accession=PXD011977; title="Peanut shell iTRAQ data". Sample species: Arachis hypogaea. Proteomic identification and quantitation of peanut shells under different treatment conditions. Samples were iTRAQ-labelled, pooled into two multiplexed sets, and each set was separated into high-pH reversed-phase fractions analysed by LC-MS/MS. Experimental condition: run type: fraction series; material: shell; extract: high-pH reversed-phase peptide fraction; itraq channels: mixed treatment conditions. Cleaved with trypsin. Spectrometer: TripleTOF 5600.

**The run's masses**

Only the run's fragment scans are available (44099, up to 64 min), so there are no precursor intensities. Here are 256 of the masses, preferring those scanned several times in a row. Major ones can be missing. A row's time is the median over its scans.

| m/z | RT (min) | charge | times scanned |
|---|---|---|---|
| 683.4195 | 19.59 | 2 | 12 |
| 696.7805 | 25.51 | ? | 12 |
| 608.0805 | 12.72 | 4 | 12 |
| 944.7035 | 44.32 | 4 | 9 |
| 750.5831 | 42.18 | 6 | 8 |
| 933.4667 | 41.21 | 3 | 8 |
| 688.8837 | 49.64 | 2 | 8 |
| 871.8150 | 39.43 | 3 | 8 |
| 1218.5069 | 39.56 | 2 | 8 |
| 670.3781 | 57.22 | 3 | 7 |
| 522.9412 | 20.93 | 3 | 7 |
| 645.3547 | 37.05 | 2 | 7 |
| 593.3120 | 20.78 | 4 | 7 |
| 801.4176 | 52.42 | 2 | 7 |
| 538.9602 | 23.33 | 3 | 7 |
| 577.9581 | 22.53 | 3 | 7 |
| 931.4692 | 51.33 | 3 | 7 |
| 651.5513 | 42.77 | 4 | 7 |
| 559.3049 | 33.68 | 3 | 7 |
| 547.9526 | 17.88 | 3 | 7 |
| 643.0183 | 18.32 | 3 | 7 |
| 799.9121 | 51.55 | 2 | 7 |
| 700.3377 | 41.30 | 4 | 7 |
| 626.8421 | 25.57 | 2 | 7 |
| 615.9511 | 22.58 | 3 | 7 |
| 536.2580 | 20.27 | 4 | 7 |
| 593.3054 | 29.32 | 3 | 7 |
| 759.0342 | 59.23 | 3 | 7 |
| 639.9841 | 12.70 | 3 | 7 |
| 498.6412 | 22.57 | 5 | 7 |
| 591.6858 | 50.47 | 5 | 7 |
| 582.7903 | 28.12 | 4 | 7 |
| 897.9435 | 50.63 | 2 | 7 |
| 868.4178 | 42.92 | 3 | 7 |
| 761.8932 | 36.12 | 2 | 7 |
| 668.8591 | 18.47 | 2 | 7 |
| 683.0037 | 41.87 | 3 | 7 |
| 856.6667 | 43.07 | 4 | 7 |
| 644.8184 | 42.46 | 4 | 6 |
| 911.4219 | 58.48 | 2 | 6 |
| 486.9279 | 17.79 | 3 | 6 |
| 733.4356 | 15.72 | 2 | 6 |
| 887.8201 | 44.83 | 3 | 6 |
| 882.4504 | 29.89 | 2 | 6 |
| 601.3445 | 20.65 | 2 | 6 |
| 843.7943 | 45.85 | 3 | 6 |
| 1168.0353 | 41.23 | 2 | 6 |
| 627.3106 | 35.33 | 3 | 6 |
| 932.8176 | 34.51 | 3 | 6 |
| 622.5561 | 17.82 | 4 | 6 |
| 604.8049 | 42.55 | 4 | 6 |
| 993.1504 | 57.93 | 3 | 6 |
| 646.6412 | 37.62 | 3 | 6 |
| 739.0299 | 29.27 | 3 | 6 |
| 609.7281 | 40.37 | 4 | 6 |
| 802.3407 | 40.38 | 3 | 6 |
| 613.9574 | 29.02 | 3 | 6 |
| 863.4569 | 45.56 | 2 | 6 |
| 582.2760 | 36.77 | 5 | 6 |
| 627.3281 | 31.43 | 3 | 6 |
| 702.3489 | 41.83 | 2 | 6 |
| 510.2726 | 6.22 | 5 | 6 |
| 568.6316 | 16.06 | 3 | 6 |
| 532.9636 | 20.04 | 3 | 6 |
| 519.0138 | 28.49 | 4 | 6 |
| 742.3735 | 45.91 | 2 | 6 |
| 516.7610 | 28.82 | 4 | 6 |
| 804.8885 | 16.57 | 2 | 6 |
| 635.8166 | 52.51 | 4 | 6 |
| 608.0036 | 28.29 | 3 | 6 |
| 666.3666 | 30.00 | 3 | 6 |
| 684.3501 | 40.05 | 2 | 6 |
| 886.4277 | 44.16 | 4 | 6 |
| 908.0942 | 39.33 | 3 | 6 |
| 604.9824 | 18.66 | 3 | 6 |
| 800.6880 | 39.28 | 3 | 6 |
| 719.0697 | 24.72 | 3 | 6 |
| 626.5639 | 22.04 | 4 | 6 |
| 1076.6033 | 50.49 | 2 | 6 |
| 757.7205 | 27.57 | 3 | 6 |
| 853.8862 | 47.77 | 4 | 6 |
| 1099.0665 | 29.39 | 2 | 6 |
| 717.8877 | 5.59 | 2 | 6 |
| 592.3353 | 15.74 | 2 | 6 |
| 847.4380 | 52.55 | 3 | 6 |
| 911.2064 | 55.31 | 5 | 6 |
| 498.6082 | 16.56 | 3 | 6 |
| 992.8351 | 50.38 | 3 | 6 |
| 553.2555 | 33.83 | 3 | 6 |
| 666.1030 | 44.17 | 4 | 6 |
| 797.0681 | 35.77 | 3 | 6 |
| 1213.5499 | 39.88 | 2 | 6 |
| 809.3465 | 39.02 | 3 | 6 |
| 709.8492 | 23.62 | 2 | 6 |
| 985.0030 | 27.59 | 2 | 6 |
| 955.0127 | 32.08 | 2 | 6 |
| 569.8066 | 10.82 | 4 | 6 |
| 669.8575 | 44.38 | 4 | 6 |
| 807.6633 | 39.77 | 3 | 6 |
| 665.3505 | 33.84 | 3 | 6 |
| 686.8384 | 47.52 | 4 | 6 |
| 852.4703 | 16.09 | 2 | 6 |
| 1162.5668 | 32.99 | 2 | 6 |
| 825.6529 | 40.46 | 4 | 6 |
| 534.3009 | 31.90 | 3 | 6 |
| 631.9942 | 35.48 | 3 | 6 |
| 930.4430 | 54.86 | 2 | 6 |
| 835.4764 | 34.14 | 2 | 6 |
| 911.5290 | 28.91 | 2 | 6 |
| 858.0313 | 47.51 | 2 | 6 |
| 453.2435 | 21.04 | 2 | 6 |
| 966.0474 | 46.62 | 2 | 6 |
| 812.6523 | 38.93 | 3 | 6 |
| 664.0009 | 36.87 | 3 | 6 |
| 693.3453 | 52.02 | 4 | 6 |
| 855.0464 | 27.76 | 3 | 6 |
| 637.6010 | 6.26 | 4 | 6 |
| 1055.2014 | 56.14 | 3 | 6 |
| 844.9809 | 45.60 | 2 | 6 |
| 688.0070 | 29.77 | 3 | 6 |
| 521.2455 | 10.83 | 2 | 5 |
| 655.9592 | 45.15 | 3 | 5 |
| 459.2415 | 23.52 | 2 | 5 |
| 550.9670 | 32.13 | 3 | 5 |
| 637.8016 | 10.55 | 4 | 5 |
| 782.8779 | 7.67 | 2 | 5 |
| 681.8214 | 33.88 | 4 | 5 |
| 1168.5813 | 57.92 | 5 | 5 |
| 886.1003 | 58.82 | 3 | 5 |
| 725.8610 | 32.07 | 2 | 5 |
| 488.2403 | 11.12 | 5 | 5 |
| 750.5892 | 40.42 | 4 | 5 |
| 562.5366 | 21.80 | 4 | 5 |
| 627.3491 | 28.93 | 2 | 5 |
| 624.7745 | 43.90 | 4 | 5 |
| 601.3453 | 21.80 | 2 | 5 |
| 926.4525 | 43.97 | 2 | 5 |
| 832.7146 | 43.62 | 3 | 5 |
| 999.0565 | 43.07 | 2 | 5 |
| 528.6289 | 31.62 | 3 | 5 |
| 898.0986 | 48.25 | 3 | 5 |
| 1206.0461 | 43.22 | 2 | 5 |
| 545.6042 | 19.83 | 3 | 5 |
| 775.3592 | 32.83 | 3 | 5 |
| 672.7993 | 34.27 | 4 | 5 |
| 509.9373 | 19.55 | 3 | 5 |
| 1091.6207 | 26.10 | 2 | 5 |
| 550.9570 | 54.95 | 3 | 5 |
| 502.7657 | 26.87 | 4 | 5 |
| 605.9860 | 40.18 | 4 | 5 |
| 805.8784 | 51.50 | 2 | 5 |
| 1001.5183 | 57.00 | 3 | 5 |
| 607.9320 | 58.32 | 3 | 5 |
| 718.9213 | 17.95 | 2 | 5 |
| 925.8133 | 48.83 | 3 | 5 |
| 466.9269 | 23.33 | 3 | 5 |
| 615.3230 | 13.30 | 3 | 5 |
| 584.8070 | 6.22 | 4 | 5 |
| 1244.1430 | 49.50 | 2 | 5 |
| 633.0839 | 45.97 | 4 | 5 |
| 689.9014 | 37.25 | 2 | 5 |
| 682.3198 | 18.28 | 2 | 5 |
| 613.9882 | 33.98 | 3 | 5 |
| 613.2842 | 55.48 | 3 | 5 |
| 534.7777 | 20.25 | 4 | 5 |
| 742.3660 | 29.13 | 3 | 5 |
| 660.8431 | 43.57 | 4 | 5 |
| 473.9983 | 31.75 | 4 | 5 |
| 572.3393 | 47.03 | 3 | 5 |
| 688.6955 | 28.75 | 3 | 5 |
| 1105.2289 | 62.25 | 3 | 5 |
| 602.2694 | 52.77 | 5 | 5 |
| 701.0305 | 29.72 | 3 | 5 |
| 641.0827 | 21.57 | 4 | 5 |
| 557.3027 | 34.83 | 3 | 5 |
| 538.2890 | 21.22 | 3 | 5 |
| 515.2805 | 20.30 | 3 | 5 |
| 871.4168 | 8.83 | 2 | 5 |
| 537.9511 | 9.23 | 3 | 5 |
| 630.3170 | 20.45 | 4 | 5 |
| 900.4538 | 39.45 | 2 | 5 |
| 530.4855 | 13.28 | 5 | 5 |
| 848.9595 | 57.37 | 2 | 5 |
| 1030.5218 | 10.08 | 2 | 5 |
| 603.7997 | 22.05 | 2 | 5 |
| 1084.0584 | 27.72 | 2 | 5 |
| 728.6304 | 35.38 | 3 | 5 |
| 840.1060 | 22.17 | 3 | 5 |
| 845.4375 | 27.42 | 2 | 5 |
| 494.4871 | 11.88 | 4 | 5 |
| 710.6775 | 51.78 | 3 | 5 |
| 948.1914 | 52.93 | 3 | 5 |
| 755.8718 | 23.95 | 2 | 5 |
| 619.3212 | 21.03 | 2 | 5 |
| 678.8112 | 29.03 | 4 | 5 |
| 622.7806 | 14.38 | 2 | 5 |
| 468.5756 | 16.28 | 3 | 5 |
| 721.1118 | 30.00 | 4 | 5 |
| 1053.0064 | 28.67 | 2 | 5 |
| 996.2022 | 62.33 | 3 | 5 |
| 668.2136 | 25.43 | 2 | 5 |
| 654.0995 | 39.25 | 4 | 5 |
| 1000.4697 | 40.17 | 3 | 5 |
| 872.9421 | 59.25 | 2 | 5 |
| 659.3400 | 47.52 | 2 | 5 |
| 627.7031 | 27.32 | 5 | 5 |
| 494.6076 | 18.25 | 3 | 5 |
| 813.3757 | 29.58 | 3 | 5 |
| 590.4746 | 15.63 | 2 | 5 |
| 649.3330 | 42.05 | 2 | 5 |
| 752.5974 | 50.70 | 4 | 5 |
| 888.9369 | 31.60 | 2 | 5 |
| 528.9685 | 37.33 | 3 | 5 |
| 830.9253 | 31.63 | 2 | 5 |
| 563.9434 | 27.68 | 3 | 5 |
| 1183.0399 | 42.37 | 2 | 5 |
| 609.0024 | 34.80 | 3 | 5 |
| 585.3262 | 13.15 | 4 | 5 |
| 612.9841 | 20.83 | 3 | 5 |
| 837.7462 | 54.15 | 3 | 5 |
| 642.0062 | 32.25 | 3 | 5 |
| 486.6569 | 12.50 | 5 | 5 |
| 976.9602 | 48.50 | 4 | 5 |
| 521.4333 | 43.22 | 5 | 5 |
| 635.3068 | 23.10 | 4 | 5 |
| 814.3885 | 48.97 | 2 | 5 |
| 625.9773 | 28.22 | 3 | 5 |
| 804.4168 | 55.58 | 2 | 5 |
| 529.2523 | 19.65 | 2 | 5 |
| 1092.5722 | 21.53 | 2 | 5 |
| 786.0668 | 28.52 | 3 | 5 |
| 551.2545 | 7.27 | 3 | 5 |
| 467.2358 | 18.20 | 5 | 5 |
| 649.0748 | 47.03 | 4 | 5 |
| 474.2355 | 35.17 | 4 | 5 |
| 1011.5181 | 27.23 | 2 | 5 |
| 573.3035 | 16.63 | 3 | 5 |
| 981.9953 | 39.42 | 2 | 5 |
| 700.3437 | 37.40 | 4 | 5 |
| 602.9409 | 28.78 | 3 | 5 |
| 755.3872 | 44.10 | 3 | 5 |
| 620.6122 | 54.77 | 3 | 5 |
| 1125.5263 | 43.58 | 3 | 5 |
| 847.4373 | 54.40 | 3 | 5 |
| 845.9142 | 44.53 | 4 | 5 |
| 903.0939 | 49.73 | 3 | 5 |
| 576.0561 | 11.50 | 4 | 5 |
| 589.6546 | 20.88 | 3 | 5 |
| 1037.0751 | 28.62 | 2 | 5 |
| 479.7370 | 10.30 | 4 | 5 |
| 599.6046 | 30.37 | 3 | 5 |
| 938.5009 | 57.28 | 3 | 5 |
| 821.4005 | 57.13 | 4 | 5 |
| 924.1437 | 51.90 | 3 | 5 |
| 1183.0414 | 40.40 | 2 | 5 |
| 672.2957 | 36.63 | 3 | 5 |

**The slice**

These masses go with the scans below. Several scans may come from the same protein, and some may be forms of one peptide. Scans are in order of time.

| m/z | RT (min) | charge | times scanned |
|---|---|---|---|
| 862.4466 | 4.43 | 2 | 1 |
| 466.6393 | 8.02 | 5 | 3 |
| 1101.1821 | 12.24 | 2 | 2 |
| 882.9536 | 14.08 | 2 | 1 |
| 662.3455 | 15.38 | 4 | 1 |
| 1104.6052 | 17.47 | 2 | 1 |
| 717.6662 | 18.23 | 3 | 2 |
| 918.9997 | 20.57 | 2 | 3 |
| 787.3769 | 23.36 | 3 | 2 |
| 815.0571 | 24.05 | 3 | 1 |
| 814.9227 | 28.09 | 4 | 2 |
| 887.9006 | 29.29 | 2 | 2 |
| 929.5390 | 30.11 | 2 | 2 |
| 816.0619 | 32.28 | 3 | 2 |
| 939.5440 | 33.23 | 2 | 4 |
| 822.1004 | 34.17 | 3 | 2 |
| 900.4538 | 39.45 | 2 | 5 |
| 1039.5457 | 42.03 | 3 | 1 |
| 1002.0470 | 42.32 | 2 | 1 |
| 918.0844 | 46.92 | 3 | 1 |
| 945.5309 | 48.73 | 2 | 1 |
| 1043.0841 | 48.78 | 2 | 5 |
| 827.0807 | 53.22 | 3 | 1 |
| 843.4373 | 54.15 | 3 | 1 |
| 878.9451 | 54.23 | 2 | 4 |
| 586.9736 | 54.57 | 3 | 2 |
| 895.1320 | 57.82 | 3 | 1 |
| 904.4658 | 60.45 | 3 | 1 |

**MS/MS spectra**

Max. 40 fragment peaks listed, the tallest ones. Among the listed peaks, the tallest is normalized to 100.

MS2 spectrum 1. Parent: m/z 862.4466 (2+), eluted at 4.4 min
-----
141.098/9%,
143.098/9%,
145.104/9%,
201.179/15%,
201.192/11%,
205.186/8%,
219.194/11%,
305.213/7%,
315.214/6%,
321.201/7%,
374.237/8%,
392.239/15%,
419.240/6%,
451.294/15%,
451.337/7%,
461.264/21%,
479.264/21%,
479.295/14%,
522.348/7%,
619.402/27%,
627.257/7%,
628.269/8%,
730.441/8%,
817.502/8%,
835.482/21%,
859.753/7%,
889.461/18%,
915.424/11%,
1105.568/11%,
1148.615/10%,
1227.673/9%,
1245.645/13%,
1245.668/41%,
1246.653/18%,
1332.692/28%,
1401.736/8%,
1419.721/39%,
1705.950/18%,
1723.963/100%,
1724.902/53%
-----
Candidates, best first:
1) (itraq8)-SSPPTDSEPAK(itraq8) (confidence 99%)
Source protein: MBD domain-containing protein (Ahy_A07g037392, A0A445CIM7)
Ions assigned: 305.21 [intact tag]; 392.24 [b(1)]; 461.26 [b(2)-18]; 522.35 [y(2)]; 619.40 [y(3)]; 627.26 [int(PPTDSE)]; 730.44 [y(4)-18]; 835.48 [y(5)]; 889.46 [b(6)]; 1148.62 [y(8)]; 1227.67 [y(9)-18]; 1245.67 [y(9)]; 1332.69 [y(10)]

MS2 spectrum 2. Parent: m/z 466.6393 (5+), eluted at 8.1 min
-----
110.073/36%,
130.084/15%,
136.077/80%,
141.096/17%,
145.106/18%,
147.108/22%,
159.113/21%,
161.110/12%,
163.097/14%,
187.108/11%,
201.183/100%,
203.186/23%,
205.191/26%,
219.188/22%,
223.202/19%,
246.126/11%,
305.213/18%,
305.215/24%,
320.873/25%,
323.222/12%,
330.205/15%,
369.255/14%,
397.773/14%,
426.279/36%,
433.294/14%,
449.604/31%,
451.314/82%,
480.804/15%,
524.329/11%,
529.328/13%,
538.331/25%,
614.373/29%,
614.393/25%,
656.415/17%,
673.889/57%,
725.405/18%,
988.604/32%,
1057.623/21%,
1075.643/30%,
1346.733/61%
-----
Candidates, best first: unidentified

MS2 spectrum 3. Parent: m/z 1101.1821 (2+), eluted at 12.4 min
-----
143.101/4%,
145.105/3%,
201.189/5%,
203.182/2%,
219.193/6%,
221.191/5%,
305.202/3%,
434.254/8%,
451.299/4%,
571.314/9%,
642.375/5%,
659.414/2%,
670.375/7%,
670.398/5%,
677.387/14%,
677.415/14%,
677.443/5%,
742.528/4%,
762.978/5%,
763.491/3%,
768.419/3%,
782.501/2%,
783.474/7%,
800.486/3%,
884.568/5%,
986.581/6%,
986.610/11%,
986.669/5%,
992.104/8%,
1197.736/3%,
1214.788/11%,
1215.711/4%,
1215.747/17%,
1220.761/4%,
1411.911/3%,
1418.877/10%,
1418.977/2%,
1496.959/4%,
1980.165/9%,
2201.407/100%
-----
Candidates, best first:
1) (itraq8)-EHVIK(itraq8)PVIPEK(itraq8) (confidence 99%)
Source protein: S-adenosylmethionine synthase (Ahy_B06g080772, A0A444YIX8)
Ions assigned: 434.25 [b(1)]; 571.31 [b(2)]; 659.41 [y(3)-18]; 670.38 [b(3)]; 677.42 [y(3)]; 762.98 [b(8)(2+)]; 783.47 [b(4)]; 884.57 [y(10)(2+)]; 986.61 [y(6)]; 1197.74 [b(5)-18]; 1215.75 [b(5)]; 1411.91 [b(7)]

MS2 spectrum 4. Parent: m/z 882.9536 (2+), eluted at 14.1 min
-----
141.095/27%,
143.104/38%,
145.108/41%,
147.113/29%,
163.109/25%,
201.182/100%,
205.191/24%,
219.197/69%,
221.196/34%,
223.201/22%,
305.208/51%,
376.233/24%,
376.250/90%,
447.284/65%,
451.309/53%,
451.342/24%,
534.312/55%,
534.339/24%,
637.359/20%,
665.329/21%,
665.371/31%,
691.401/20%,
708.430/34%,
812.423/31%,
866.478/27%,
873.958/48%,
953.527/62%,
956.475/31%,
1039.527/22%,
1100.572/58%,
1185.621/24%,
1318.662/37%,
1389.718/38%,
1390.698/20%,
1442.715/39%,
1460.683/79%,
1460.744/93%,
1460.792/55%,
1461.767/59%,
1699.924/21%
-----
Candidates, best first:
1) (itraq8)-AASMFSGTQEK(itraq8) (confidence 99%)
Source protein: LIM zinc-binding domain-containing protein (Ahy_A10g049675, A0A444X2V6)
Ions assigned: 376.25 [b(1)]; 447.28 [b(2)]; 534.31 [b(3)]; 637.36 [a(4)]; 665.37 [b(4)]; 691.40 [y(3)-17]; 708.43 [y(3)]; 812.42 [b(5)]; 866.48 [y(5)]; 873.96 [prec-18(2+)]; 953.53 [y(6)]; 956.48 [b(7)]; 1039.53 [b(8)-18]; 1100.57 [y(7)]; 1318.66 [y(9)]; 1389.72 [y(10)]

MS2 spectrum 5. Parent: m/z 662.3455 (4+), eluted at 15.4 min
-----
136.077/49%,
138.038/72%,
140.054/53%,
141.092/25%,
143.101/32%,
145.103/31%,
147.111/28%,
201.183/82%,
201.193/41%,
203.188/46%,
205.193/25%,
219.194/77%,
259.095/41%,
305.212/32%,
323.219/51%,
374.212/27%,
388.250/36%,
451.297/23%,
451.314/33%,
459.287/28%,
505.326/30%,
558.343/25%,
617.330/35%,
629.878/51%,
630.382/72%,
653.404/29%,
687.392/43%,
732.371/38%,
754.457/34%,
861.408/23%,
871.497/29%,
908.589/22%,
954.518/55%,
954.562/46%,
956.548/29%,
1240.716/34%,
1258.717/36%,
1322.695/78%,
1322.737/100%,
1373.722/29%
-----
Candidates, best first:
1) (itraq8)-TYK(itraq8)NPPVYITEN(deam)GVAQSR (confidence 60%)
Source protein: Beta-glucosidase (Ahy_B08g091286, A0A444Y206), if the peptide is right
Ions assigned: 136.08 [immonium Y]; 305.21 [intact tag]; 558.34 [b(4)(2+)]; 617.33 [y(6)]; 732.37 [y(7)]; 861.41 [y(8)]

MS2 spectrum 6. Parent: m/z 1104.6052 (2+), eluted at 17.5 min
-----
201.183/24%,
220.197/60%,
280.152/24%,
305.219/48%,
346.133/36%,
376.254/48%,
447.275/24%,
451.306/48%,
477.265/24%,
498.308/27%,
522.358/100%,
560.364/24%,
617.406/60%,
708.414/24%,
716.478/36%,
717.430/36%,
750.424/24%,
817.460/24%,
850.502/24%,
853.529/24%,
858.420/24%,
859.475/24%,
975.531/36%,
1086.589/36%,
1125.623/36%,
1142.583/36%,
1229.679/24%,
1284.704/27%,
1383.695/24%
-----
Candidates, best first:
1) (itraq8)-AALGVHAAAYEAAADAK(itraq8) (confidence 99%)
Source protein: Asparagine synthetase [glutamine-hydrolyzing] (Ahy_B09g098235, A0A444XRE2)
Ions assigned: 376.25 [b(1)]; 498.31 [b(8)(2+)]; 522.36 [y(2)]; 560.36 [b(3)]; 708.41 [y(4)]; 850.50 [y(6)]; 853.53 [b(6)]; 1142.58 [y(8)]; 1229.68 [b(10)]

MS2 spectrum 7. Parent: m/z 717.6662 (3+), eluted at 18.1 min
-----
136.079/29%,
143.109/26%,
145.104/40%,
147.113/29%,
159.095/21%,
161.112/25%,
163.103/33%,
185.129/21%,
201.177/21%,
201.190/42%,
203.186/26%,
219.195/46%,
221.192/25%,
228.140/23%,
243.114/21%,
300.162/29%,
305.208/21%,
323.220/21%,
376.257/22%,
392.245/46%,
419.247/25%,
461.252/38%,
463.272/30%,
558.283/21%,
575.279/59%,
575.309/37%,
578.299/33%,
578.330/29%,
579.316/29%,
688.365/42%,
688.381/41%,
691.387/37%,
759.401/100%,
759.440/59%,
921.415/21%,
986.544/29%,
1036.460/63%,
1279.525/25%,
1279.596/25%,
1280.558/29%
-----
Candidates, best first:
1) (itraq8)-SADLDDDEGGLALNAQSR (confidence 99%)
Source protein: RRM domain-containing protein (Ahy_B03g063584, A0A444ZXQ0)
Ions assigned: 305.21 [intact tag]; 392.25 [b(1)]; 461.25 [y(4)]; 463.27 [b(2)]; 558.28 [y(11)(2+)]; 575.28 [y(5)]; 578.30 [b(3)]; 688.38 [y(6)]; 691.39 [b(4)]; 759.40 [y(7)]; 986.54 [y(10)]; 1036.46 [b(7)]; 1279.53 [b(10)]

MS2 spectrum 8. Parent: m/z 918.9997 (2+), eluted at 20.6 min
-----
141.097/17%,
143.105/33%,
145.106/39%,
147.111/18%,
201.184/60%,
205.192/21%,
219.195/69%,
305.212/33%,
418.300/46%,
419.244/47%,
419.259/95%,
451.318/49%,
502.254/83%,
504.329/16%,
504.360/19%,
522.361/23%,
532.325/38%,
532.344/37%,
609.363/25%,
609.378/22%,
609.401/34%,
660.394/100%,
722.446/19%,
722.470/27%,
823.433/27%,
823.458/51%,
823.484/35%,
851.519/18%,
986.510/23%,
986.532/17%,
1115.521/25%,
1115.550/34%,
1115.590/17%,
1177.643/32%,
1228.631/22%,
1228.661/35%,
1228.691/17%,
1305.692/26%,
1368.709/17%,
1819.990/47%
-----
Candidates, best first:
1) (itraq8)-NLQYYEISAK(itraq8) (confidence 99%)
Source protein: GTP-binding nuclear protein (Ahy_A08g040852, A0A445C0U3)
Ions assigned: 305.21 [intact tag]; 419.26 [b(1)]; 451.32 [y(1)]; 522.36 [y(2)]; 532.34 [b(2)]; 609.38 [y(3)]; 660.39 [b(3)]; 722.47 [y(4)]; 823.46 [b(4)]; 851.52 [y(5)]; 986.53 [b(5)]; 1115.55 [b(6)]; 1177.64 [y(7)]; 1228.66 [b(7)]; 1305.69 [y(8)]; 1368.71 [b(9)-18]

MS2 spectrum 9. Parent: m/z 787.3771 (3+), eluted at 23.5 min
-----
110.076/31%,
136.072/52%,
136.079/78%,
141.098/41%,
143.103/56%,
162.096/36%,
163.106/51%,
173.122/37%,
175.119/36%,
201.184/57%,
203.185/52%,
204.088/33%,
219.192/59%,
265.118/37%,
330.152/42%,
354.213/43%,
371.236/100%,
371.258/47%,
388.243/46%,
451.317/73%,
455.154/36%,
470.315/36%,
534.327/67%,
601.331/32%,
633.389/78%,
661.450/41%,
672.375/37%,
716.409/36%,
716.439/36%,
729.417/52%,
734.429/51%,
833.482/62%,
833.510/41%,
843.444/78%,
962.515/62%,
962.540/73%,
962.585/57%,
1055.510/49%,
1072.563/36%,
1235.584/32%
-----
Candidates, best first:
1) (itraq8)-TQVTVEYYNDNGAMVPVR (confidence 99%)
Source protein: S-adenosylmethionine synthase (Ahy_B06g080772, A0A444YIX8)
Ions assigned: 175.12 [y(1)]; 354.21 [y(3)-17]; 371.24 [y(3)]; 470.32 [y(4)]; 534.33 [b(2)]; 633.39 [b(3)]; 672.38 [y(6)]; 729.42 [y(7)]; 734.43 [b(4)]; 833.51 [b(5)]; 843.44 [y(8)]; 962.54 [b(6)]; 1055.51 [y(10)-17]; 1235.58 [y(11)]

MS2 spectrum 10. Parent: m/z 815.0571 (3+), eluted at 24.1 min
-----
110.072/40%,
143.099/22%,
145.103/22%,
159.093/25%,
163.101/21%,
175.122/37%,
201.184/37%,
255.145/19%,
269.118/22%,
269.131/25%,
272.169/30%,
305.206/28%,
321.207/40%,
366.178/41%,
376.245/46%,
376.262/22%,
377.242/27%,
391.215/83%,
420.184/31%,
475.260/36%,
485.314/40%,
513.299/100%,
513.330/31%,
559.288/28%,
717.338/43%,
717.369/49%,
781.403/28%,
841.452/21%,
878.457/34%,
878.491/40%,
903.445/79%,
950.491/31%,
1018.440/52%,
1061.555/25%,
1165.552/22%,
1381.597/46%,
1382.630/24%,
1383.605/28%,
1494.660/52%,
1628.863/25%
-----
Candidates, best first:
1) (itraq8)-AHPGNPAISEFDWGTGETPR (confidence 99%)
Source protein: MBD domain-containing protein (Ahy_A07g037392, A0A445CIM7)
Ions assigned: 110.07 [immonium H]; 159.09 [immonium W]; 255.15 [y(2)-17]; 272.17 [y(2)]; 366.18 [int(PGNP)]; 376.25 [b(1)]; 391.22 [b(5)(2+)]; 475.26 [b(7)(2+)]; 485.31 [a(2)]; 513.30 [b(2)]; 559.29 [y(5)]; 878.49 [b(6)]; 903.45 [y(8)]; 1018.44 [y(9)]; 1381.60 [y(12)]; 1494.66 [y(13)]

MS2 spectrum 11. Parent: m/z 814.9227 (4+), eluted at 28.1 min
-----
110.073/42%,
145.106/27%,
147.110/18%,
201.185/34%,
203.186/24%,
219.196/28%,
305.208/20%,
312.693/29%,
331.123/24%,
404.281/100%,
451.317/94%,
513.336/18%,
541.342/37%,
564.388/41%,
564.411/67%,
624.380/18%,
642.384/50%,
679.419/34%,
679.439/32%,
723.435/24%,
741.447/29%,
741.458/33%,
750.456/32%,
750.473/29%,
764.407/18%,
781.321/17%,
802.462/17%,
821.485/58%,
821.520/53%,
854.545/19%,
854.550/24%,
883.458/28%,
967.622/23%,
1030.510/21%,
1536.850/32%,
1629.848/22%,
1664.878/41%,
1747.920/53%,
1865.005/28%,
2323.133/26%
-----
Candidates, best first:
1) (itraq8)-VHTVLISTQHDETVTNDQIAADLK(itraq8) (confidence 99%)
Source protein: S-adenosylmethionine synthase (Ahy_B06g080772, A0A444YIX8)
Ions assigned: 110.07 [immonium H]; 312.69 [b(3)-18(2+)]; 331.12 [int(TND)]; 404.28 [b(1)]; 451.32 [y(1)]; 513.34 [a(2)]; 541.34 [b(2)]; 564.41 [y(2)]; 624.38 [b(3)-18]; 642.38 [b(3)]; 679.44 [y(3)]; 723.44 [b(4)-18]; 741.46 [b(4)]; 750.47 [y(4)]; 854.55 [b(5)]; 883.46 [b(13)(2+)]; 967.62 [b(6)]; 1664.88 [b(12)]; 1747.92 [b(13)-18]; 1865.01 [b(14)]

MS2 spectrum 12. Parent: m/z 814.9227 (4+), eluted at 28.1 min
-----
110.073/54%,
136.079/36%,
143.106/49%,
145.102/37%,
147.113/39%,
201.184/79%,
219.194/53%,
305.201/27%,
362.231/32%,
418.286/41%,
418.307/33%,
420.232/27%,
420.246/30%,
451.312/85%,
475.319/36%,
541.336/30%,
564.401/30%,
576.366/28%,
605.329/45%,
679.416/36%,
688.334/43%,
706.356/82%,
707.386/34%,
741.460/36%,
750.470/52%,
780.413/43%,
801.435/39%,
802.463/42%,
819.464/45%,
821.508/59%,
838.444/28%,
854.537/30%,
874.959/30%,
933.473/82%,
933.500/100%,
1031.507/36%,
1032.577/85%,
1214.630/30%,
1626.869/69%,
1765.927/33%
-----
Same precursor as scan 11 and at about the same time. Recurring here: scan 11's b(2), b(4), b(5), y(1), y(2) and y(4).
Candidates, best first:
1) (itraq8)-VHTVLISTQHDETVTNDQIAADLK(itraq8) (confidence 90%)
Source protein: S-adenosylmethionine synthase (Ahy_B06g080772, A0A444YIX8)
Ions assigned: 110.07 [immonium H]; 362.23 [b(4)-18(2+)]; 451.31 [y(1)]; 475.32 [b(6)-18(2+)]; 541.34 [b(2)]; 564.40 [y(2)]; 679.42 [y(3)]; 741.46 [b(4)]; 750.47 [y(4)]; 821.51 [y(5)]; 854.54 [b(5)]; 874.96 [b(13)-17(2+)]; 1765.93 [b(13)]

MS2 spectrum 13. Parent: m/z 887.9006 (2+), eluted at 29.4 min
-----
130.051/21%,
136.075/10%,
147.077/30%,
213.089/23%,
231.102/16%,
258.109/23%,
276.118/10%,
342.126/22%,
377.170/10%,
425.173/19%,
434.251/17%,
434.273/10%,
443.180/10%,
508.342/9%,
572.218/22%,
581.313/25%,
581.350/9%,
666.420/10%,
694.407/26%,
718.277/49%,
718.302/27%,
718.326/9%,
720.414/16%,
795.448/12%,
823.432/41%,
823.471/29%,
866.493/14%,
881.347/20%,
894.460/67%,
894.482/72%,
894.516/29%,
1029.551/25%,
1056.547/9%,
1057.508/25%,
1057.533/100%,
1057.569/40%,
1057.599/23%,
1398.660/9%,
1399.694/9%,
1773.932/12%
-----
Candidates, best first:
1) (itraq8)-EFLEAYPDETEQ (confidence 99%)
Source protein: Dual specificity protein phosphatase 4 (DS421_19g663210, A0A6B9VD77)
Ions assigned: 130.05 [y(1)-17]; 136.08 [immonium Y]; 147.08 [y(1)]; 258.11 [y(2)-18]; 276.12 [y(2)]; 342.13 [int(PDE)]; 377.17 [y(3)]; 434.25 [b(1)]; 572.22 [int(PDETE)]; 581.31 [b(2)]; 666.42 [a(3)]; 694.41 [b(3)]; 718.28 [y(6)]; 795.45 [a(4)]; 823.43 [b(4)]; 881.35 [y(7)]; 894.48 [b(5)]; 1029.55 [a(6)]; 1057.53 [b(6)]; 1398.66 [b(9)]

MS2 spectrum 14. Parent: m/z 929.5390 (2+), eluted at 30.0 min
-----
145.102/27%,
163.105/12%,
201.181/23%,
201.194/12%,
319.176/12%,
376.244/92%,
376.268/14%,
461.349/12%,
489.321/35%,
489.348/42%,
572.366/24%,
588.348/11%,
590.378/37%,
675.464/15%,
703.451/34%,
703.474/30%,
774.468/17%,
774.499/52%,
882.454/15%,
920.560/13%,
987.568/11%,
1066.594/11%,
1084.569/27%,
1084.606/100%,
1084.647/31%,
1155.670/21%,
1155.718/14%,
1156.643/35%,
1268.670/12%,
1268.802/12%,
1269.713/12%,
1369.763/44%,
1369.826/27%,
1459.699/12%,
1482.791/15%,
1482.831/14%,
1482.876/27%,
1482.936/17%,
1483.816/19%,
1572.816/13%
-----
Candidates, best first:
1) (itraq8)-AITLAPNATIVAVGSR (confidence 99%)
Source protein: Uncharacterized protein (Ahy_A05g021779, A0A445CYG4)
Ions assigned: 319.18 [y(3)]; 376.24 [b(1)]; 572.37 [b(3)-18]; 588.35 [y(6)]; 590.38 [b(3)]; 703.47 [b(4)]; 774.50 [b(5)]; 920.56 [prec-18(2+)]; 987.57 [y(10)]; 1066.59 [y(11)-18]; 1084.61 [y(11)]; 1155.67 [y(12)]; 1369.76 [y(14)]; 1369.83 [b(11)]; 1482.88 [y(15)]

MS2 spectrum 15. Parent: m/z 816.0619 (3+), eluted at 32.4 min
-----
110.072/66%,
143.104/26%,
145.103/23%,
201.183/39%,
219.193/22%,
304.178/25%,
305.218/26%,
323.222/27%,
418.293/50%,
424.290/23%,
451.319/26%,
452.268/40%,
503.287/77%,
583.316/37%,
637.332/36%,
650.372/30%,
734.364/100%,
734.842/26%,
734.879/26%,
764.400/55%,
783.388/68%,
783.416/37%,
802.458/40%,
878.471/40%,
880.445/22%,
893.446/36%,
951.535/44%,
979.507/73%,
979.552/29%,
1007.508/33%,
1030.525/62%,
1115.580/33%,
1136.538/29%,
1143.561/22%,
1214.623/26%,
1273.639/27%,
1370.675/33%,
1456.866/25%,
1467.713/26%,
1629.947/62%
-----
Candidates, best first:
1) (itraq8)-FMAEPVPPHEEFIDGVATR (confidence 99%)
Source protein: HSR203J protein (hsr203J, D5LG62)
Ions assigned: 110.07 [immonium H]; 424.29 [a(1)]; 503.29 [y(5)]; 583.32 [b(2)]; 734.36 [y(13)(2+)]; 783.39 [b(4)]; 878.47 [y(8)]; 880.45 [b(5)]; 979.51 [b(6)]; 1007.51 [y(9)]; 1136.54 [y(10)]; 1273.64 [y(11)]; 1370.68 [y(12)]; 1467.71 [y(13)]

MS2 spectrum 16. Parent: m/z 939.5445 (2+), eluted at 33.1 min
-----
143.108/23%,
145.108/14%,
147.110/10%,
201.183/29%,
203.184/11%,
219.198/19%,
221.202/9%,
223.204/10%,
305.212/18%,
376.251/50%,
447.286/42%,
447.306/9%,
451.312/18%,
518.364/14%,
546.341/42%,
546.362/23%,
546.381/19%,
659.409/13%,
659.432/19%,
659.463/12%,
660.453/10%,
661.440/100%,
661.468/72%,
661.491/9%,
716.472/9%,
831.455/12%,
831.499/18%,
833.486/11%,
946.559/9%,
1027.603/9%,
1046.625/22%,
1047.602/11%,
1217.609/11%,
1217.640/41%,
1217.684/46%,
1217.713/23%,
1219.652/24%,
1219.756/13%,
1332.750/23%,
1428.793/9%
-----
Candidates, best first:
1) (itraq8)-AAVIGDTIGDPLK(itraq8) (confidence 99%)
Source protein: H(+)-exporting diphosphatase (Ahy_A09g046664, A0A445BQJ6)
Ions assigned: 305.21 [intact tag]; 376.25 [b(1)]; 447.29 [b(2)]; 451.31 [y(1)]; 518.36 [a(3)]; 546.36 [b(3)]; 659.43 [b(4)]; 716.47 [b(5)]; 831.50 [b(6)]; 1027.60 [b(8)-18]; 1217.68 [b(10)]; 1332.75 [y(10)]

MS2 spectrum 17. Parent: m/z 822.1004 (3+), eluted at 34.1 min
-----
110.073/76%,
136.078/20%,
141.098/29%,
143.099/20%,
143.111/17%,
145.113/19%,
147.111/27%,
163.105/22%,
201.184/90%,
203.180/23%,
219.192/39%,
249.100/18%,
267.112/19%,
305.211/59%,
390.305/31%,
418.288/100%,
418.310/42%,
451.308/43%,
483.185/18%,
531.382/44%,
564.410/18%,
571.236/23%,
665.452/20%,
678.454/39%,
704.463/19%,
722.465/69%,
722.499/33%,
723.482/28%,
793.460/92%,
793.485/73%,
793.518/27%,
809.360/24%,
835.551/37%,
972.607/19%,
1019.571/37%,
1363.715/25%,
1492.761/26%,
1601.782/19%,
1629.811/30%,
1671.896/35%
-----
Candidates, best first:
1) (itraq8)-LLFDPEQTDEHIGTLK(itraq8) (confidence 99%)
Source protein: Sucrose synthase (Ahy_B06g080596, A0A444YIE4)
Ions assigned: 110.07 [immonium H]; 249.10 [int(EH-18)]; 267.11 [int(EH)]; 390.31 [a(1)]; 418.29 [y(5)(2+)]; 483.19 [int(TDEH)]; 531.38 [b(2)]; 564.41 [y(2)]; 571.24 [int(PEQTD)]; 665.45 [y(3)]; 678.45 [b(3)]; 704.46 [y(4)-18]; 722.47 [y(4)]; 793.49 [b(4)]; 835.55 [y(5)]; 972.61 [y(6)]; 1019.57 [b(6)]; 1363.72 [b(9)]; 1492.76 [b(10)]; 1629.81 [b(11)]; 1671.90 [y(12)]

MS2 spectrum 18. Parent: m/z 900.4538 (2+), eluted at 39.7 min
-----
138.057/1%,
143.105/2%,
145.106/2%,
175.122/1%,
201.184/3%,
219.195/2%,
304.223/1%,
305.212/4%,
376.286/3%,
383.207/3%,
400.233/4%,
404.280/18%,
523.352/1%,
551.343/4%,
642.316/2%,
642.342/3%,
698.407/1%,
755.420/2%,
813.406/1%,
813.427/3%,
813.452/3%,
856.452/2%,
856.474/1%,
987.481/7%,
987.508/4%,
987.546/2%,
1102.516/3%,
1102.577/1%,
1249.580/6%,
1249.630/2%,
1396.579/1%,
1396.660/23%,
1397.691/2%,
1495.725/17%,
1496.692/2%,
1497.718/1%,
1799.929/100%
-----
Candidates, best first:
1) (itraq8)-VFFDMTIGGQPAGR (confidence 99%)
Source protein: Peptidyl-prolyl cis-trans isomerase (Ahy_B09g098848, A0A444XS96)
Ions assigned: 175.12 [y(1)]; 305.21 [intact tag]; 376.29 [a(1)]; 383.21 [y(4)-17]; 400.23 [y(4)]; 404.28 [b(1)]; 523.35 [a(2)]; 551.34 [b(2)]; 642.34 [y(7)]; 698.41 [b(3)]; 755.42 [y(8)]; 813.45 [b(4)]; 856.47 [y(9)]; 987.51 [y(10)]; 1102.52 [y(11)]; 1249.58 [y(12)]; 1396.66 [y(13)]

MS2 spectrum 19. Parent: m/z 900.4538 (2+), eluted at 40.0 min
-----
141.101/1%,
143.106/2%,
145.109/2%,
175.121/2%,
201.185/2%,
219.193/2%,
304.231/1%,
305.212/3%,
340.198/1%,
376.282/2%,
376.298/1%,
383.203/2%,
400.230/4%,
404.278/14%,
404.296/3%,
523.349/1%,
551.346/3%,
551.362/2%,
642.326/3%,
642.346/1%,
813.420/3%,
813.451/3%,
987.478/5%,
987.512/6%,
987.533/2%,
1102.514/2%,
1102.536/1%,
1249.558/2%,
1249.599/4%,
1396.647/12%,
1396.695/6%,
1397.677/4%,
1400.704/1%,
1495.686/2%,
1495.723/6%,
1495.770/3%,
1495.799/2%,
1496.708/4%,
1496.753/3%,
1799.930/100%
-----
Same precursor as scan 18 and at about the same time. Shared peaks include that scan's b(4), y(1), y(4), y(7), y(10), y(11), y(12) and y(13).
Candidates, best first:
1) (itraq8)-VFFDMTIGGQPAGR (confidence 99%)
Source protein: Peptidyl-prolyl cis-trans isomerase (Ahy_B09g098848, A0A444XS96)
Ions assigned: 175.12 [y(1)]; 305.21 [intact tag]; 376.28 [a(1)]; 383.20 [y(4)-17]; 400.23 [y(4)]; 404.28 [b(1)]; 523.35 [a(2)]; 551.35 [b(2)]; 642.33 [y(7)]; 813.45 [b(4)]; 987.51 [y(10)]; 1102.54 [y(11)]; 1249.60 [y(12)]; 1396.65 [y(13)]; 1400.70 [b(10)]; 1799.93 [prec]

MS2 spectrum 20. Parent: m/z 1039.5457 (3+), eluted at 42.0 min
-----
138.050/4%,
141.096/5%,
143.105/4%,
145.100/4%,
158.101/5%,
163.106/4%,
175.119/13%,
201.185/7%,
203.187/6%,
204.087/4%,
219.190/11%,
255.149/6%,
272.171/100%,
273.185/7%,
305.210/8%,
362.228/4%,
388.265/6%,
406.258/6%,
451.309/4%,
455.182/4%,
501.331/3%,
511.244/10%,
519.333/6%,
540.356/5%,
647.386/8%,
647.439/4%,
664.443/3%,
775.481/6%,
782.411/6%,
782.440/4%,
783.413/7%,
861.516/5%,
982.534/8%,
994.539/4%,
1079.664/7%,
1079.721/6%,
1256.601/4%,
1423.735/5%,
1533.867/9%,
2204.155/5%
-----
Candidates, best first:
1) (itraq8)-TLQK(itraq8)PGGAGDFGSYFSLPALNDPR (confidence 90%)
Source protein: Aconitate hydratase (Ahy_Scaffold1g107159, A0A444WUR2)
Ions assigned: 175.12 [y(1)]; 255.15 [y(2)-17]; 272.17 [y(2)]; 305.21 [intact tag]; 406.26 [b(1)]; 501.33 [b(2)-18]; 540.36 [b(4)(2+)]; 782.41 [y(7)]; 982.53 [y(9)]; 994.54 [b(14)(2+)]; 1079.72 [b(4)]; 1533.87 [b(10)]; 2204.16 [b(16)-18]

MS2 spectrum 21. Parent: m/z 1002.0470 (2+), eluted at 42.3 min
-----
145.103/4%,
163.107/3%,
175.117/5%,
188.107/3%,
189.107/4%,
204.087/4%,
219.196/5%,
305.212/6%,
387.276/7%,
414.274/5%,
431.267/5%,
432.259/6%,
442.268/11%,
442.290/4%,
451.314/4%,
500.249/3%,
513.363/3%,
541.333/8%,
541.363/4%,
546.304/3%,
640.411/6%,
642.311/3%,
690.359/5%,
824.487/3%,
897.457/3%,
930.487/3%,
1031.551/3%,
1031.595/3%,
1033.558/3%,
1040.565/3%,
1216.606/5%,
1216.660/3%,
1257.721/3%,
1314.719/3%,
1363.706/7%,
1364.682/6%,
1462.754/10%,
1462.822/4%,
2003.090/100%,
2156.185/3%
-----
Candidates, best first:
1) (itraq8)-HVVFGQVLEGMDIVR (confidence 99%)
Source protein: peptidylprolyl isomerase (Ahy_A09g041695, A0A445BDL3)
Ions assigned: 175.12 [y(1)]; 305.21 [intact tag]; 387.28 [y(3)]; 414.27 [a(1)]; 442.27 [b(1)]; 541.33 [b(2)]; 640.41 [b(3)]; 690.36 [y(6)]; 1031.55 [y(9)]; 1363.71 [y(12)]; 1462.75 [y(13)]; 2003.09 [prec]

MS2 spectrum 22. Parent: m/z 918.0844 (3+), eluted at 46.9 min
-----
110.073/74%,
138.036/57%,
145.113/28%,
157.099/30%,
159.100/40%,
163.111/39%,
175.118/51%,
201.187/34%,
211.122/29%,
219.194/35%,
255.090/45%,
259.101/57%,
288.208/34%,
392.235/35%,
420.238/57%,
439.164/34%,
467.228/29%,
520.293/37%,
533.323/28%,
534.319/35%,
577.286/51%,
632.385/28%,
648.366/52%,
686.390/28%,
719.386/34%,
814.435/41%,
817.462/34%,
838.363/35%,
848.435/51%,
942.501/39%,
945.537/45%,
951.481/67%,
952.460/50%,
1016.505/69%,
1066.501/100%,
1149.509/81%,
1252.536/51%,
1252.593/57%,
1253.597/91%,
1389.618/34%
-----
Candidates, best first:
1) (itraq8)-SQGAAEADDLTHWDINFWSER (confidence 90%)
Source protein: oligopeptidase A (Ahy_A03g011221, A0A445DQ26)
Ions assigned: 110.07 [immonium H]; 175.12 [y(1)]; 467.23 [y(7)-18(2+)]; 520.29 [b(2)]; 648.37 [b(4)]; 719.39 [b(5)]; 848.44 [b(6)]; 951.48 [y(7)]; 1016.51 [b(8)-18]; 1066.50 [y(8)]; 1252.59 [y(9)]; 1389.62 [y(10)]

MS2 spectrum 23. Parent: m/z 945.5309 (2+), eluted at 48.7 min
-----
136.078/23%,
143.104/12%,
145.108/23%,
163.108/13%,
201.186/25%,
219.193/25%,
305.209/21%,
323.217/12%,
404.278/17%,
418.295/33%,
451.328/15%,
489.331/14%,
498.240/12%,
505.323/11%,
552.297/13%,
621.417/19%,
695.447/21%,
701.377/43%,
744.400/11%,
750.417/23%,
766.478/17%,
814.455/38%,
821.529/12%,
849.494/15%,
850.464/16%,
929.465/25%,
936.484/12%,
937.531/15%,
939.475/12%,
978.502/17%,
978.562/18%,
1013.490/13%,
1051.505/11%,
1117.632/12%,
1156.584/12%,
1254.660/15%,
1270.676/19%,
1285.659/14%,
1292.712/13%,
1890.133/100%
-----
Candidates, best first:
1) (itraq8)-LAGNLFSFDIGK(itraq8) (confidence 90%)
Source protein: Leucine-rich repeat-containing N-terminal plant-type domain-containing protein (Ahy_A03g010485, A0A445DMD2)
Ions assigned: 305.21 [intact tag]; 418.30 [b(1)]; 489.33 [b(2)]; 621.42 [y(3)]; 701.38 [y(10)(2+)]; 1117.63 [y(7)]

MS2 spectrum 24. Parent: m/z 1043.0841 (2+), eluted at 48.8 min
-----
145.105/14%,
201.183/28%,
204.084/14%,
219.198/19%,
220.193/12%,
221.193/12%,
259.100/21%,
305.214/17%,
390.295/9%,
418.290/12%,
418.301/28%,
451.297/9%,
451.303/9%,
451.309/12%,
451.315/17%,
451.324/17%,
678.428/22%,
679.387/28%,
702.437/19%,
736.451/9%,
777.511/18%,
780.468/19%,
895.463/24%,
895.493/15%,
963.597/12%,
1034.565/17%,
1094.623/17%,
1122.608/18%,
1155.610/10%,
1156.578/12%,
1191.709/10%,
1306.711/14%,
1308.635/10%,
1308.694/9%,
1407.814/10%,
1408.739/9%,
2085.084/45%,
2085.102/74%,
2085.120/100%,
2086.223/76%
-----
Candidates, best first:
1) (itraq8)-IFNTN(deam)NLWVNLK(itraq8) (confidence 65%)
2) (itraq8)-IFNTNN(deam)LWVNLK(itraq8) (confidence 25%)
3) (itraq8)-IFN(deam)TNNLWVNLK(itraq8) (confidence 5%)
The fragments leave the site open.
Source protein: UTP--glucose-1-phosphate uridylyltransferase (Ahy_A03g011249, A0A445DQ58)
Ions assigned, assuming the first: 305.21 [intact tag]; 390.30 [a(1)]; 418.30 [b(1)]; 451.32 [y(1)]; 777.51 [y(4)]; 780.47 [b(4)]; 895.49 [b(5)]; 963.60 [y(5)]; 1094.62 [a(7)]; 1122.61 [b(7)]; 1308.69 [b(8)]

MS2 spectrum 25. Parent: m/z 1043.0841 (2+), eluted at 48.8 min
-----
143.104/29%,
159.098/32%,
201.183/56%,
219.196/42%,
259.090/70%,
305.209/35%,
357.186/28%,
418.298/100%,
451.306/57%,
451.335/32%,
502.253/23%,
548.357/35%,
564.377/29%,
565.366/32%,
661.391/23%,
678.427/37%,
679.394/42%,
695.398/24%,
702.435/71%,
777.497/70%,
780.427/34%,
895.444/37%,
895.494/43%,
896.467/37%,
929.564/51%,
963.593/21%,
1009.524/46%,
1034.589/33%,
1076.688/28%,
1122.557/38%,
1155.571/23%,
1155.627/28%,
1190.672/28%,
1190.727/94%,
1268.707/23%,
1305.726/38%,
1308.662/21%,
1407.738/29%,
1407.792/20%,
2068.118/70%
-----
Candidates, best first:
1) (itraq8)-IFNTN(deam)NLWVNLK(itraq8) (confidence 95%)
Source protein: UTP--glucose-1-phosphate uridylyltransferase (Ahy_A03g011249, A0A445DQ58)
Ions assigned: 418.30 [b(1)]; 565.37 [b(2)]; 661.39 [b(3)-18]; 679.39 [b(3)]; 695.40 [y(9)-17(2+)]; 895.49 [b(5)]; 963.59 [y(5)]; 1009.52 [b(6)]; 1034.59 [prec-17(2+)]; 1076.69 [y(6)]; 1190.73 [y(7)]; 1305.73 [y(8)]; 1407.74 [b(9)]

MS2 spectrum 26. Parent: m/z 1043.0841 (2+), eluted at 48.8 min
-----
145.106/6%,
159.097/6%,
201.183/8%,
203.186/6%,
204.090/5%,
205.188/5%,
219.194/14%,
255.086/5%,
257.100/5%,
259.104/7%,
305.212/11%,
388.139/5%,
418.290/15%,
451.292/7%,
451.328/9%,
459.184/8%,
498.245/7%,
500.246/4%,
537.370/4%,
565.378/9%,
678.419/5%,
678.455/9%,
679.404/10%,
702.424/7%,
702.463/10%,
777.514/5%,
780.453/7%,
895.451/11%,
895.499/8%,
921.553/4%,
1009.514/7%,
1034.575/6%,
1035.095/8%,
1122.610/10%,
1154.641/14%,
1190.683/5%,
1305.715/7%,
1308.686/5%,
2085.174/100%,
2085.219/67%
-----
Same precursor as scan 25 and at about the same time. A modification may sit on another residue here, which would move the fragments between the two sites. Recurring here: scan 25's b(1), b(3) and b(6).
Candidates, best first:
1) (itraq8)-IFNTNN(deam)LWVNLK(itraq8) (confidence 55%)
2) (itraq8)-IFNTN(deam)NLWVNLK(itraq8) (confidence 40%)
The fragments leave the site open.
Source protein: UTP--glucose-1-phosphate uridylyltransferase (Ahy_A03g011249, A0A445DQ58)
Ions assigned, assuming the first: 305.21 [intact tag]; 418.29 [b(1)]; 537.37 [a(2)]; 678.46 [y(3)]; 679.40 [b(3)]; 777.51 [y(4)]; 780.45 [b(4)]; 1009.51 [b(6)]; 1034.58 [prec-17(2+)]; 1122.61 [b(7)]; 1308.69 [b(8)]

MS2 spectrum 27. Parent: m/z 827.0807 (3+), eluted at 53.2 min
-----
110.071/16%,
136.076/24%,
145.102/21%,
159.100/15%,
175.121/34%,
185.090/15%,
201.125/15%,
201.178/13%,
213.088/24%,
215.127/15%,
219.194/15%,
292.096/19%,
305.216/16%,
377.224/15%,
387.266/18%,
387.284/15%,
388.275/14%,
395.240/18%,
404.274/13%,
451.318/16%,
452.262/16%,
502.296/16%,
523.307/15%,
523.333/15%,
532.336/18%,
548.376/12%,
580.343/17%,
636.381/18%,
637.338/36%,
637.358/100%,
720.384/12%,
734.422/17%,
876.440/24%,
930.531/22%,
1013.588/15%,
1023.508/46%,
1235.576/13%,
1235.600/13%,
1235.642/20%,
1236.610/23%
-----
Candidates, best first:
1) (itraq8)-FANPPVTVNPDFGSVMDVLR (confidence 90%)
Source protein: threonine synthase (Ahy_Scaffold9g108573, A0A444WMV1)
Ions assigned: 175.12 [y(1)]; 387.27 [y(3)]; 502.30 [y(4)]; 637.36 [b(3)]; 734.42 [b(4)]; 930.53 [b(6)]; 1235.60 [y(11)]

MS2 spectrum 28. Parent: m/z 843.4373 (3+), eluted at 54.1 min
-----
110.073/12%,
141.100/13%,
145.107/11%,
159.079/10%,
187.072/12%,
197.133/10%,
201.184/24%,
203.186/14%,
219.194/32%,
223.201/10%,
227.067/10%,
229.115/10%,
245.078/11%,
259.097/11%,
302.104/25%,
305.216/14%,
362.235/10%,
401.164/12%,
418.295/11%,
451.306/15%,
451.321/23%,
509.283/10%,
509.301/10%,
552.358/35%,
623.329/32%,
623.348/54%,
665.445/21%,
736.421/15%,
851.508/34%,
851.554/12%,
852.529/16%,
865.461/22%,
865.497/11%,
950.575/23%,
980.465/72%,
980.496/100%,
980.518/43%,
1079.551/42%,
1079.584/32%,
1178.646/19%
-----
Candidates, best first:
1) (itraq8)-GFNIEDVVGEDVVGELTK(itraq8) (confidence 99%)
Source protein: Phosphotransferase (Ahy_A03g014503, A0A445DXW4)
Ions assigned: 187.07 [int(GE)]; 362.24 [b(1)]; 401.16 [int(VGED)]; 451.32 [y(1)]; 509.30 [b(2)]; 552.36 [y(2)]; 623.35 [b(3)]; 665.45 [y(3)]; 736.42 [b(4)]; 851.51 [y(5)]; 865.46 [b(5)]; 950.58 [y(6)]; 980.50 [b(6)]; 1079.55 [b(7)]; 1178.65 [b(8)]

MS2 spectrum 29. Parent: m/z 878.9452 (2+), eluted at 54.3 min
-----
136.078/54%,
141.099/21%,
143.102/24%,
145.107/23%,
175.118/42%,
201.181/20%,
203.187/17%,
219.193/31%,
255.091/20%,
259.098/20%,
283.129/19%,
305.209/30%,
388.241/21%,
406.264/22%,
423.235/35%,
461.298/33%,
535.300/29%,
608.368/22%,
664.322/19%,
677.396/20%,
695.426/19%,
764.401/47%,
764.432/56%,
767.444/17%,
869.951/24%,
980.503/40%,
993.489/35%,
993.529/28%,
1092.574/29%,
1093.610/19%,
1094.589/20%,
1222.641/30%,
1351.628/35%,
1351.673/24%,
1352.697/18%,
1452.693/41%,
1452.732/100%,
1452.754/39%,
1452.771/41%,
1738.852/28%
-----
Candidates, best first:
1) (itraq8)-TEEITDVLETFR (confidence 99%)
Source protein: phosphoenolpyruvate carboxylase (PEPC3, C9W979)
Ions assigned: 175.12 [y(1)]; 406.26 [b(1)]; 423.24 [y(3)]; 535.30 [b(2)]; 764.43 [y(6)]; 869.95 [prec-18(2+)]; 980.50 [y(8)]; 993.49 [b(6)]; 1092.57 [b(7)]; 1222.64 [y(10)]; 1351.67 [y(11)]

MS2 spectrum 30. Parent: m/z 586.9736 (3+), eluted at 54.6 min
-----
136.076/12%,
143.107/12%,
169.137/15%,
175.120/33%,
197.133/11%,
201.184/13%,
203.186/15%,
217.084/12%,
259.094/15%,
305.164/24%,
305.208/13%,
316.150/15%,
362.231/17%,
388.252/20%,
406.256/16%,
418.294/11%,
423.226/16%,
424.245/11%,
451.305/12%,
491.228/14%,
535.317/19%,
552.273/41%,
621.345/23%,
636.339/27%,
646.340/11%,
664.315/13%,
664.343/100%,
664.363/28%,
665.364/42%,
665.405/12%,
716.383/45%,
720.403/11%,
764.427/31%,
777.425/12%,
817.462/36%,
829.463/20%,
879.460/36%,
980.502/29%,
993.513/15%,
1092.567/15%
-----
Candidates, best first:
1) (itraq8)-TEEITDVLETFR selected as M+2 (confidence 99%)
Source protein: phosphoenolpyruvate carboxylase (PEPC3, C9W979)
Ions assigned: 175.12 [y(1)]; 259.09 [int(EE)]; 305.16 [y(2)-17]; 316.15 [int(TDV)]; 406.26 [b(1)]; 552.27 [y(4)]; 636.34 [a(3)]; 646.34 [b(3)-18]; 664.34 [b(3)]; 665.36 [y(5)]; 764.43 [y(6)]; 777.43 [b(4)]; 879.46 [y(7)]; 980.50 [y(8)]; 993.51 [b(6)]; 1092.57 [b(7)]

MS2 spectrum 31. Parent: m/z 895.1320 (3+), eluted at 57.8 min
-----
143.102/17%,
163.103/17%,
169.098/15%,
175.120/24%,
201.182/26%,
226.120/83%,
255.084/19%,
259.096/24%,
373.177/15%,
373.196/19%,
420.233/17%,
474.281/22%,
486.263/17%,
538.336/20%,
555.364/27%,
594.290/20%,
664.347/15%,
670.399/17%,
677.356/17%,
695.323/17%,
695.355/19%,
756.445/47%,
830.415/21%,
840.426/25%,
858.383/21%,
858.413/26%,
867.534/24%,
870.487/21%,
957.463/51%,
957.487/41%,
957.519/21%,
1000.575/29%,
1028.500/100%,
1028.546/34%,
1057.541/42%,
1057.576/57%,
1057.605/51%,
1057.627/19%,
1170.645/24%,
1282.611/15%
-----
Candidates, best first:
1) (itraq8)-DSSTYVAPQFLLGLMSNPALVR (confidence 99%)
Source protein: SNU114 homolog (Ahy_A01g001309, A0A445EN56)
Ions assigned: 175.12 [y(1)]; 420.23 [b(1)]; 538.34 [y(5)-17]; 555.36 [y(5)]; 695.36 [b(4)]; 756.45 [y(7)]; 858.41 [b(5)]; 957.49 [b(6)]; 1000.58 [y(9)]; 1028.50 [b(7)]; 1057.58 [y(10)]; 1170.65 [y(11)]

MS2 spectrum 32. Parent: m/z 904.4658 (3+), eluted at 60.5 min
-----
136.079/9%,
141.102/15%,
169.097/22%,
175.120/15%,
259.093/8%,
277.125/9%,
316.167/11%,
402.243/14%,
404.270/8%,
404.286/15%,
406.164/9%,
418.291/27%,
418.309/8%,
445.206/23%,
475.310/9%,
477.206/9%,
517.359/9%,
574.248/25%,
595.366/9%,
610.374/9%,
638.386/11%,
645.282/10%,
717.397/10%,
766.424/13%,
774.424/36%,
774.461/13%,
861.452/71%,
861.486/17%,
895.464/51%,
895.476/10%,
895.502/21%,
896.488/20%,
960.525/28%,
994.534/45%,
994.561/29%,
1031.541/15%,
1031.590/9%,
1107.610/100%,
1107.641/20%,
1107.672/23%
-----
Candidates, best first:
1) (itraq8)-IGYQEVIPAFEEAVSGMALGGIR (confidence 99%)
Source protein: peptidylprolyl isomerase (Ahy_A04g017077, A0A445D9U1)
Ions assigned: 175.12 [y(1)]; 316.17 [int(MAL)]; 402.24 [y(4)]; 418.29 [b(1)]; 445.21 [int(PAFE)]; 475.31 [b(2)]; 574.25 [int(PAFEE)]; 610.37 [a(3)]; 638.39 [b(3)]; 645.28 [int(PAFEEA)]; 717.40 [y(7)]; 766.42 [b(4)]; 774.42 [y(8)]; 861.45 [y(9)]; 895.48 [b(5)]; 960.53 [y(10)]; 994.56 [b(6)]; 1031.54 [y(11)]; 1107.64 [b(7)]

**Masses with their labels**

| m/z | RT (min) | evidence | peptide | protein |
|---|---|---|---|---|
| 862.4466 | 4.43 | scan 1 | (itraq8)-SSPPTDSEPAK(itraq8) | MBD domain-containing protein (A0A445CIM7) |
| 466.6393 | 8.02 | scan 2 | unknown | - |
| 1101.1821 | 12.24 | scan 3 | (itraq8)-EHVIK(itraq8)PVIPEK(itraq8) | S-adenosylmethionine synthase (A0A444YIX8) |
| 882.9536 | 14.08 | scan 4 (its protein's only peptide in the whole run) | (itraq8)-AASMFSGTQEK(itraq8) | LIM zinc-binding domain-containing protein (A0A444X2V6) (rests on one peptide) |
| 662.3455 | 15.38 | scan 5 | (itraq8)-TYK(itraq8)NPPVYITEN(deam)GVAQSR (uncertain) | Beta-glucosidase (A0A444Y206), if the peptide is right |
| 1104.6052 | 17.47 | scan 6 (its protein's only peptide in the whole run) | (itraq8)-AALGVHAAAYEAAADAK(itraq8) | Asparagine synthetase [glutamine-hydrolyzing] (A0A444XRE2) (rests on one peptide) |
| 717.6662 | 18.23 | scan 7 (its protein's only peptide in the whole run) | (itraq8)-SADLDDDEGGLALNAQSR | RRM domain-containing protein (A0A444ZXQ0) (rests on one peptide) |
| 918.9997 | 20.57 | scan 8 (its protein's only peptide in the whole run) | (itraq8)-NLQYYEISAK(itraq8) | GTP-binding nuclear protein (A0A445C0U3) (rests on one peptide) |
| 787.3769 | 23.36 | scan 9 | (itraq8)-TQVTVEYYNDNGAMVPVR | S-adenosylmethionine synthase (A0A444YIX8) |
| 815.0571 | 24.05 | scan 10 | (itraq8)-AHPGNPAISEFDWGTGETPR | MBD domain-containing protein (A0A445CIM7) |
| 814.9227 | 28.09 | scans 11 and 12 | (itraq8)-VHTVLISTQHDETVTNDQIAADLK(itraq8) | S-adenosylmethionine synthase (A0A444YIX8) |
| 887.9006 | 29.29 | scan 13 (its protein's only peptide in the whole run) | (itraq8)-EFLEAYPDETEQ | Dual specificity protein phosphatase 4 (A0A6B9VD77) (rests on one peptide) |
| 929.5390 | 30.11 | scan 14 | (itraq8)-AITLAPNATIVAVGSR | Uncharacterized protein (A0A445CYG4) |
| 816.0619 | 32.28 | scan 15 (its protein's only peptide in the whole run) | (itraq8)-FMAEPVPPHEEFIDGVATR | hsr203J (rests on one peptide) |
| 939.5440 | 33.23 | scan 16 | (itraq8)-AAVIGDTIGDPLK(itraq8) | H(+)-exporting diphosphatase (A0A445BQJ6) |
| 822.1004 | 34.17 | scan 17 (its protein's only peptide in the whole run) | (itraq8)-LLFDPEQTDEHIGTLK(itraq8) | Sucrose synthase (A0A444YIE4) (rests on one peptide) |
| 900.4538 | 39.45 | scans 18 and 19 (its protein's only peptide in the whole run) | (itraq8)-VFFDMTIGGQPAGR | Peptidyl-prolyl cis-trans isomerase (A0A444XS96) (rests on one peptide) |
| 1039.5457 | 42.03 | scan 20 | (itraq8)-TLQK(itraq8)PGGAGDFGSYFSLPALNDPR | Aconitate hydratase (A0A444WUR2) |
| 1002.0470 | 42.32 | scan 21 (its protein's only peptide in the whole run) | (itraq8)-HVVFGQVLEGMDIVR | peptidylprolyl isomerase (A0A445BDL3) (rests on one peptide) |
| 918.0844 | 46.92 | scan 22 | (itraq8)-SQGAAEADDLTHWDINFWSER | oligopeptidase A (A0A445DQ26) |
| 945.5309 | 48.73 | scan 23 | (itraq8)-LAGNLFSFDIGK(itraq8) | Leucine-rich repeat-containing N-terminal plant-type domain-containing protein (A0A445DMD2) |
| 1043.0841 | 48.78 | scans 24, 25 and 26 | (itraq8)-IFNTN(deam)NLWVNLK(itraq8) | UTP--glucose-1-phosphate uridylyltransferase (A0A445DQ58) |
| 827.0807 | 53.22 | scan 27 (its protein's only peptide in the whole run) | (itraq8)-FANPPVTVNPDFGSVMDVLR | threonine synthase (A0A444WMV1) (rests on one peptide) |
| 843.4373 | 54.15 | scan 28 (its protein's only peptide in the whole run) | (itraq8)-GFNIEDVVGEDVVGELTK(itraq8) | Phosphotransferase (A0A445DXW4) (rests on one peptide) |
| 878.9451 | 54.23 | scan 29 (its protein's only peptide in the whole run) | (itraq8)-TEEITDVLETFR | PEPC3 (rests on one peptide) |
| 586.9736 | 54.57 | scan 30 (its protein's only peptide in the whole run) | (itraq8)-TEEITDVLETFR selected as M+2 | PEPC3 (rests on one peptide) |
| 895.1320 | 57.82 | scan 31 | (itraq8)-DSSTYVAPQFLLGLMSNPALVR | SNU114 homolog (A0A445EN56) |
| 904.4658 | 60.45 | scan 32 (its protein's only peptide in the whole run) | (itraq8)-IGYQEVIPAFEEAVSGMALGGIR | peptidylprolyl isomerase (A0A445D9U1) (rests on one peptide) |

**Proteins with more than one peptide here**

- Scans 1 and 10: 2 peptides of MBD domain-containing protein (Ahy_A07g037392, A0A445CIM7). These scans cover residues 123-142 and 153-163 of its 352 residues.
- Scans 3, 9, 11 and 12: 3 peptides of S-adenosylmethionine synthase (Ahy_B06g080772, A0A444YIX8). These scans cover residues 172-224 of its 394 residues.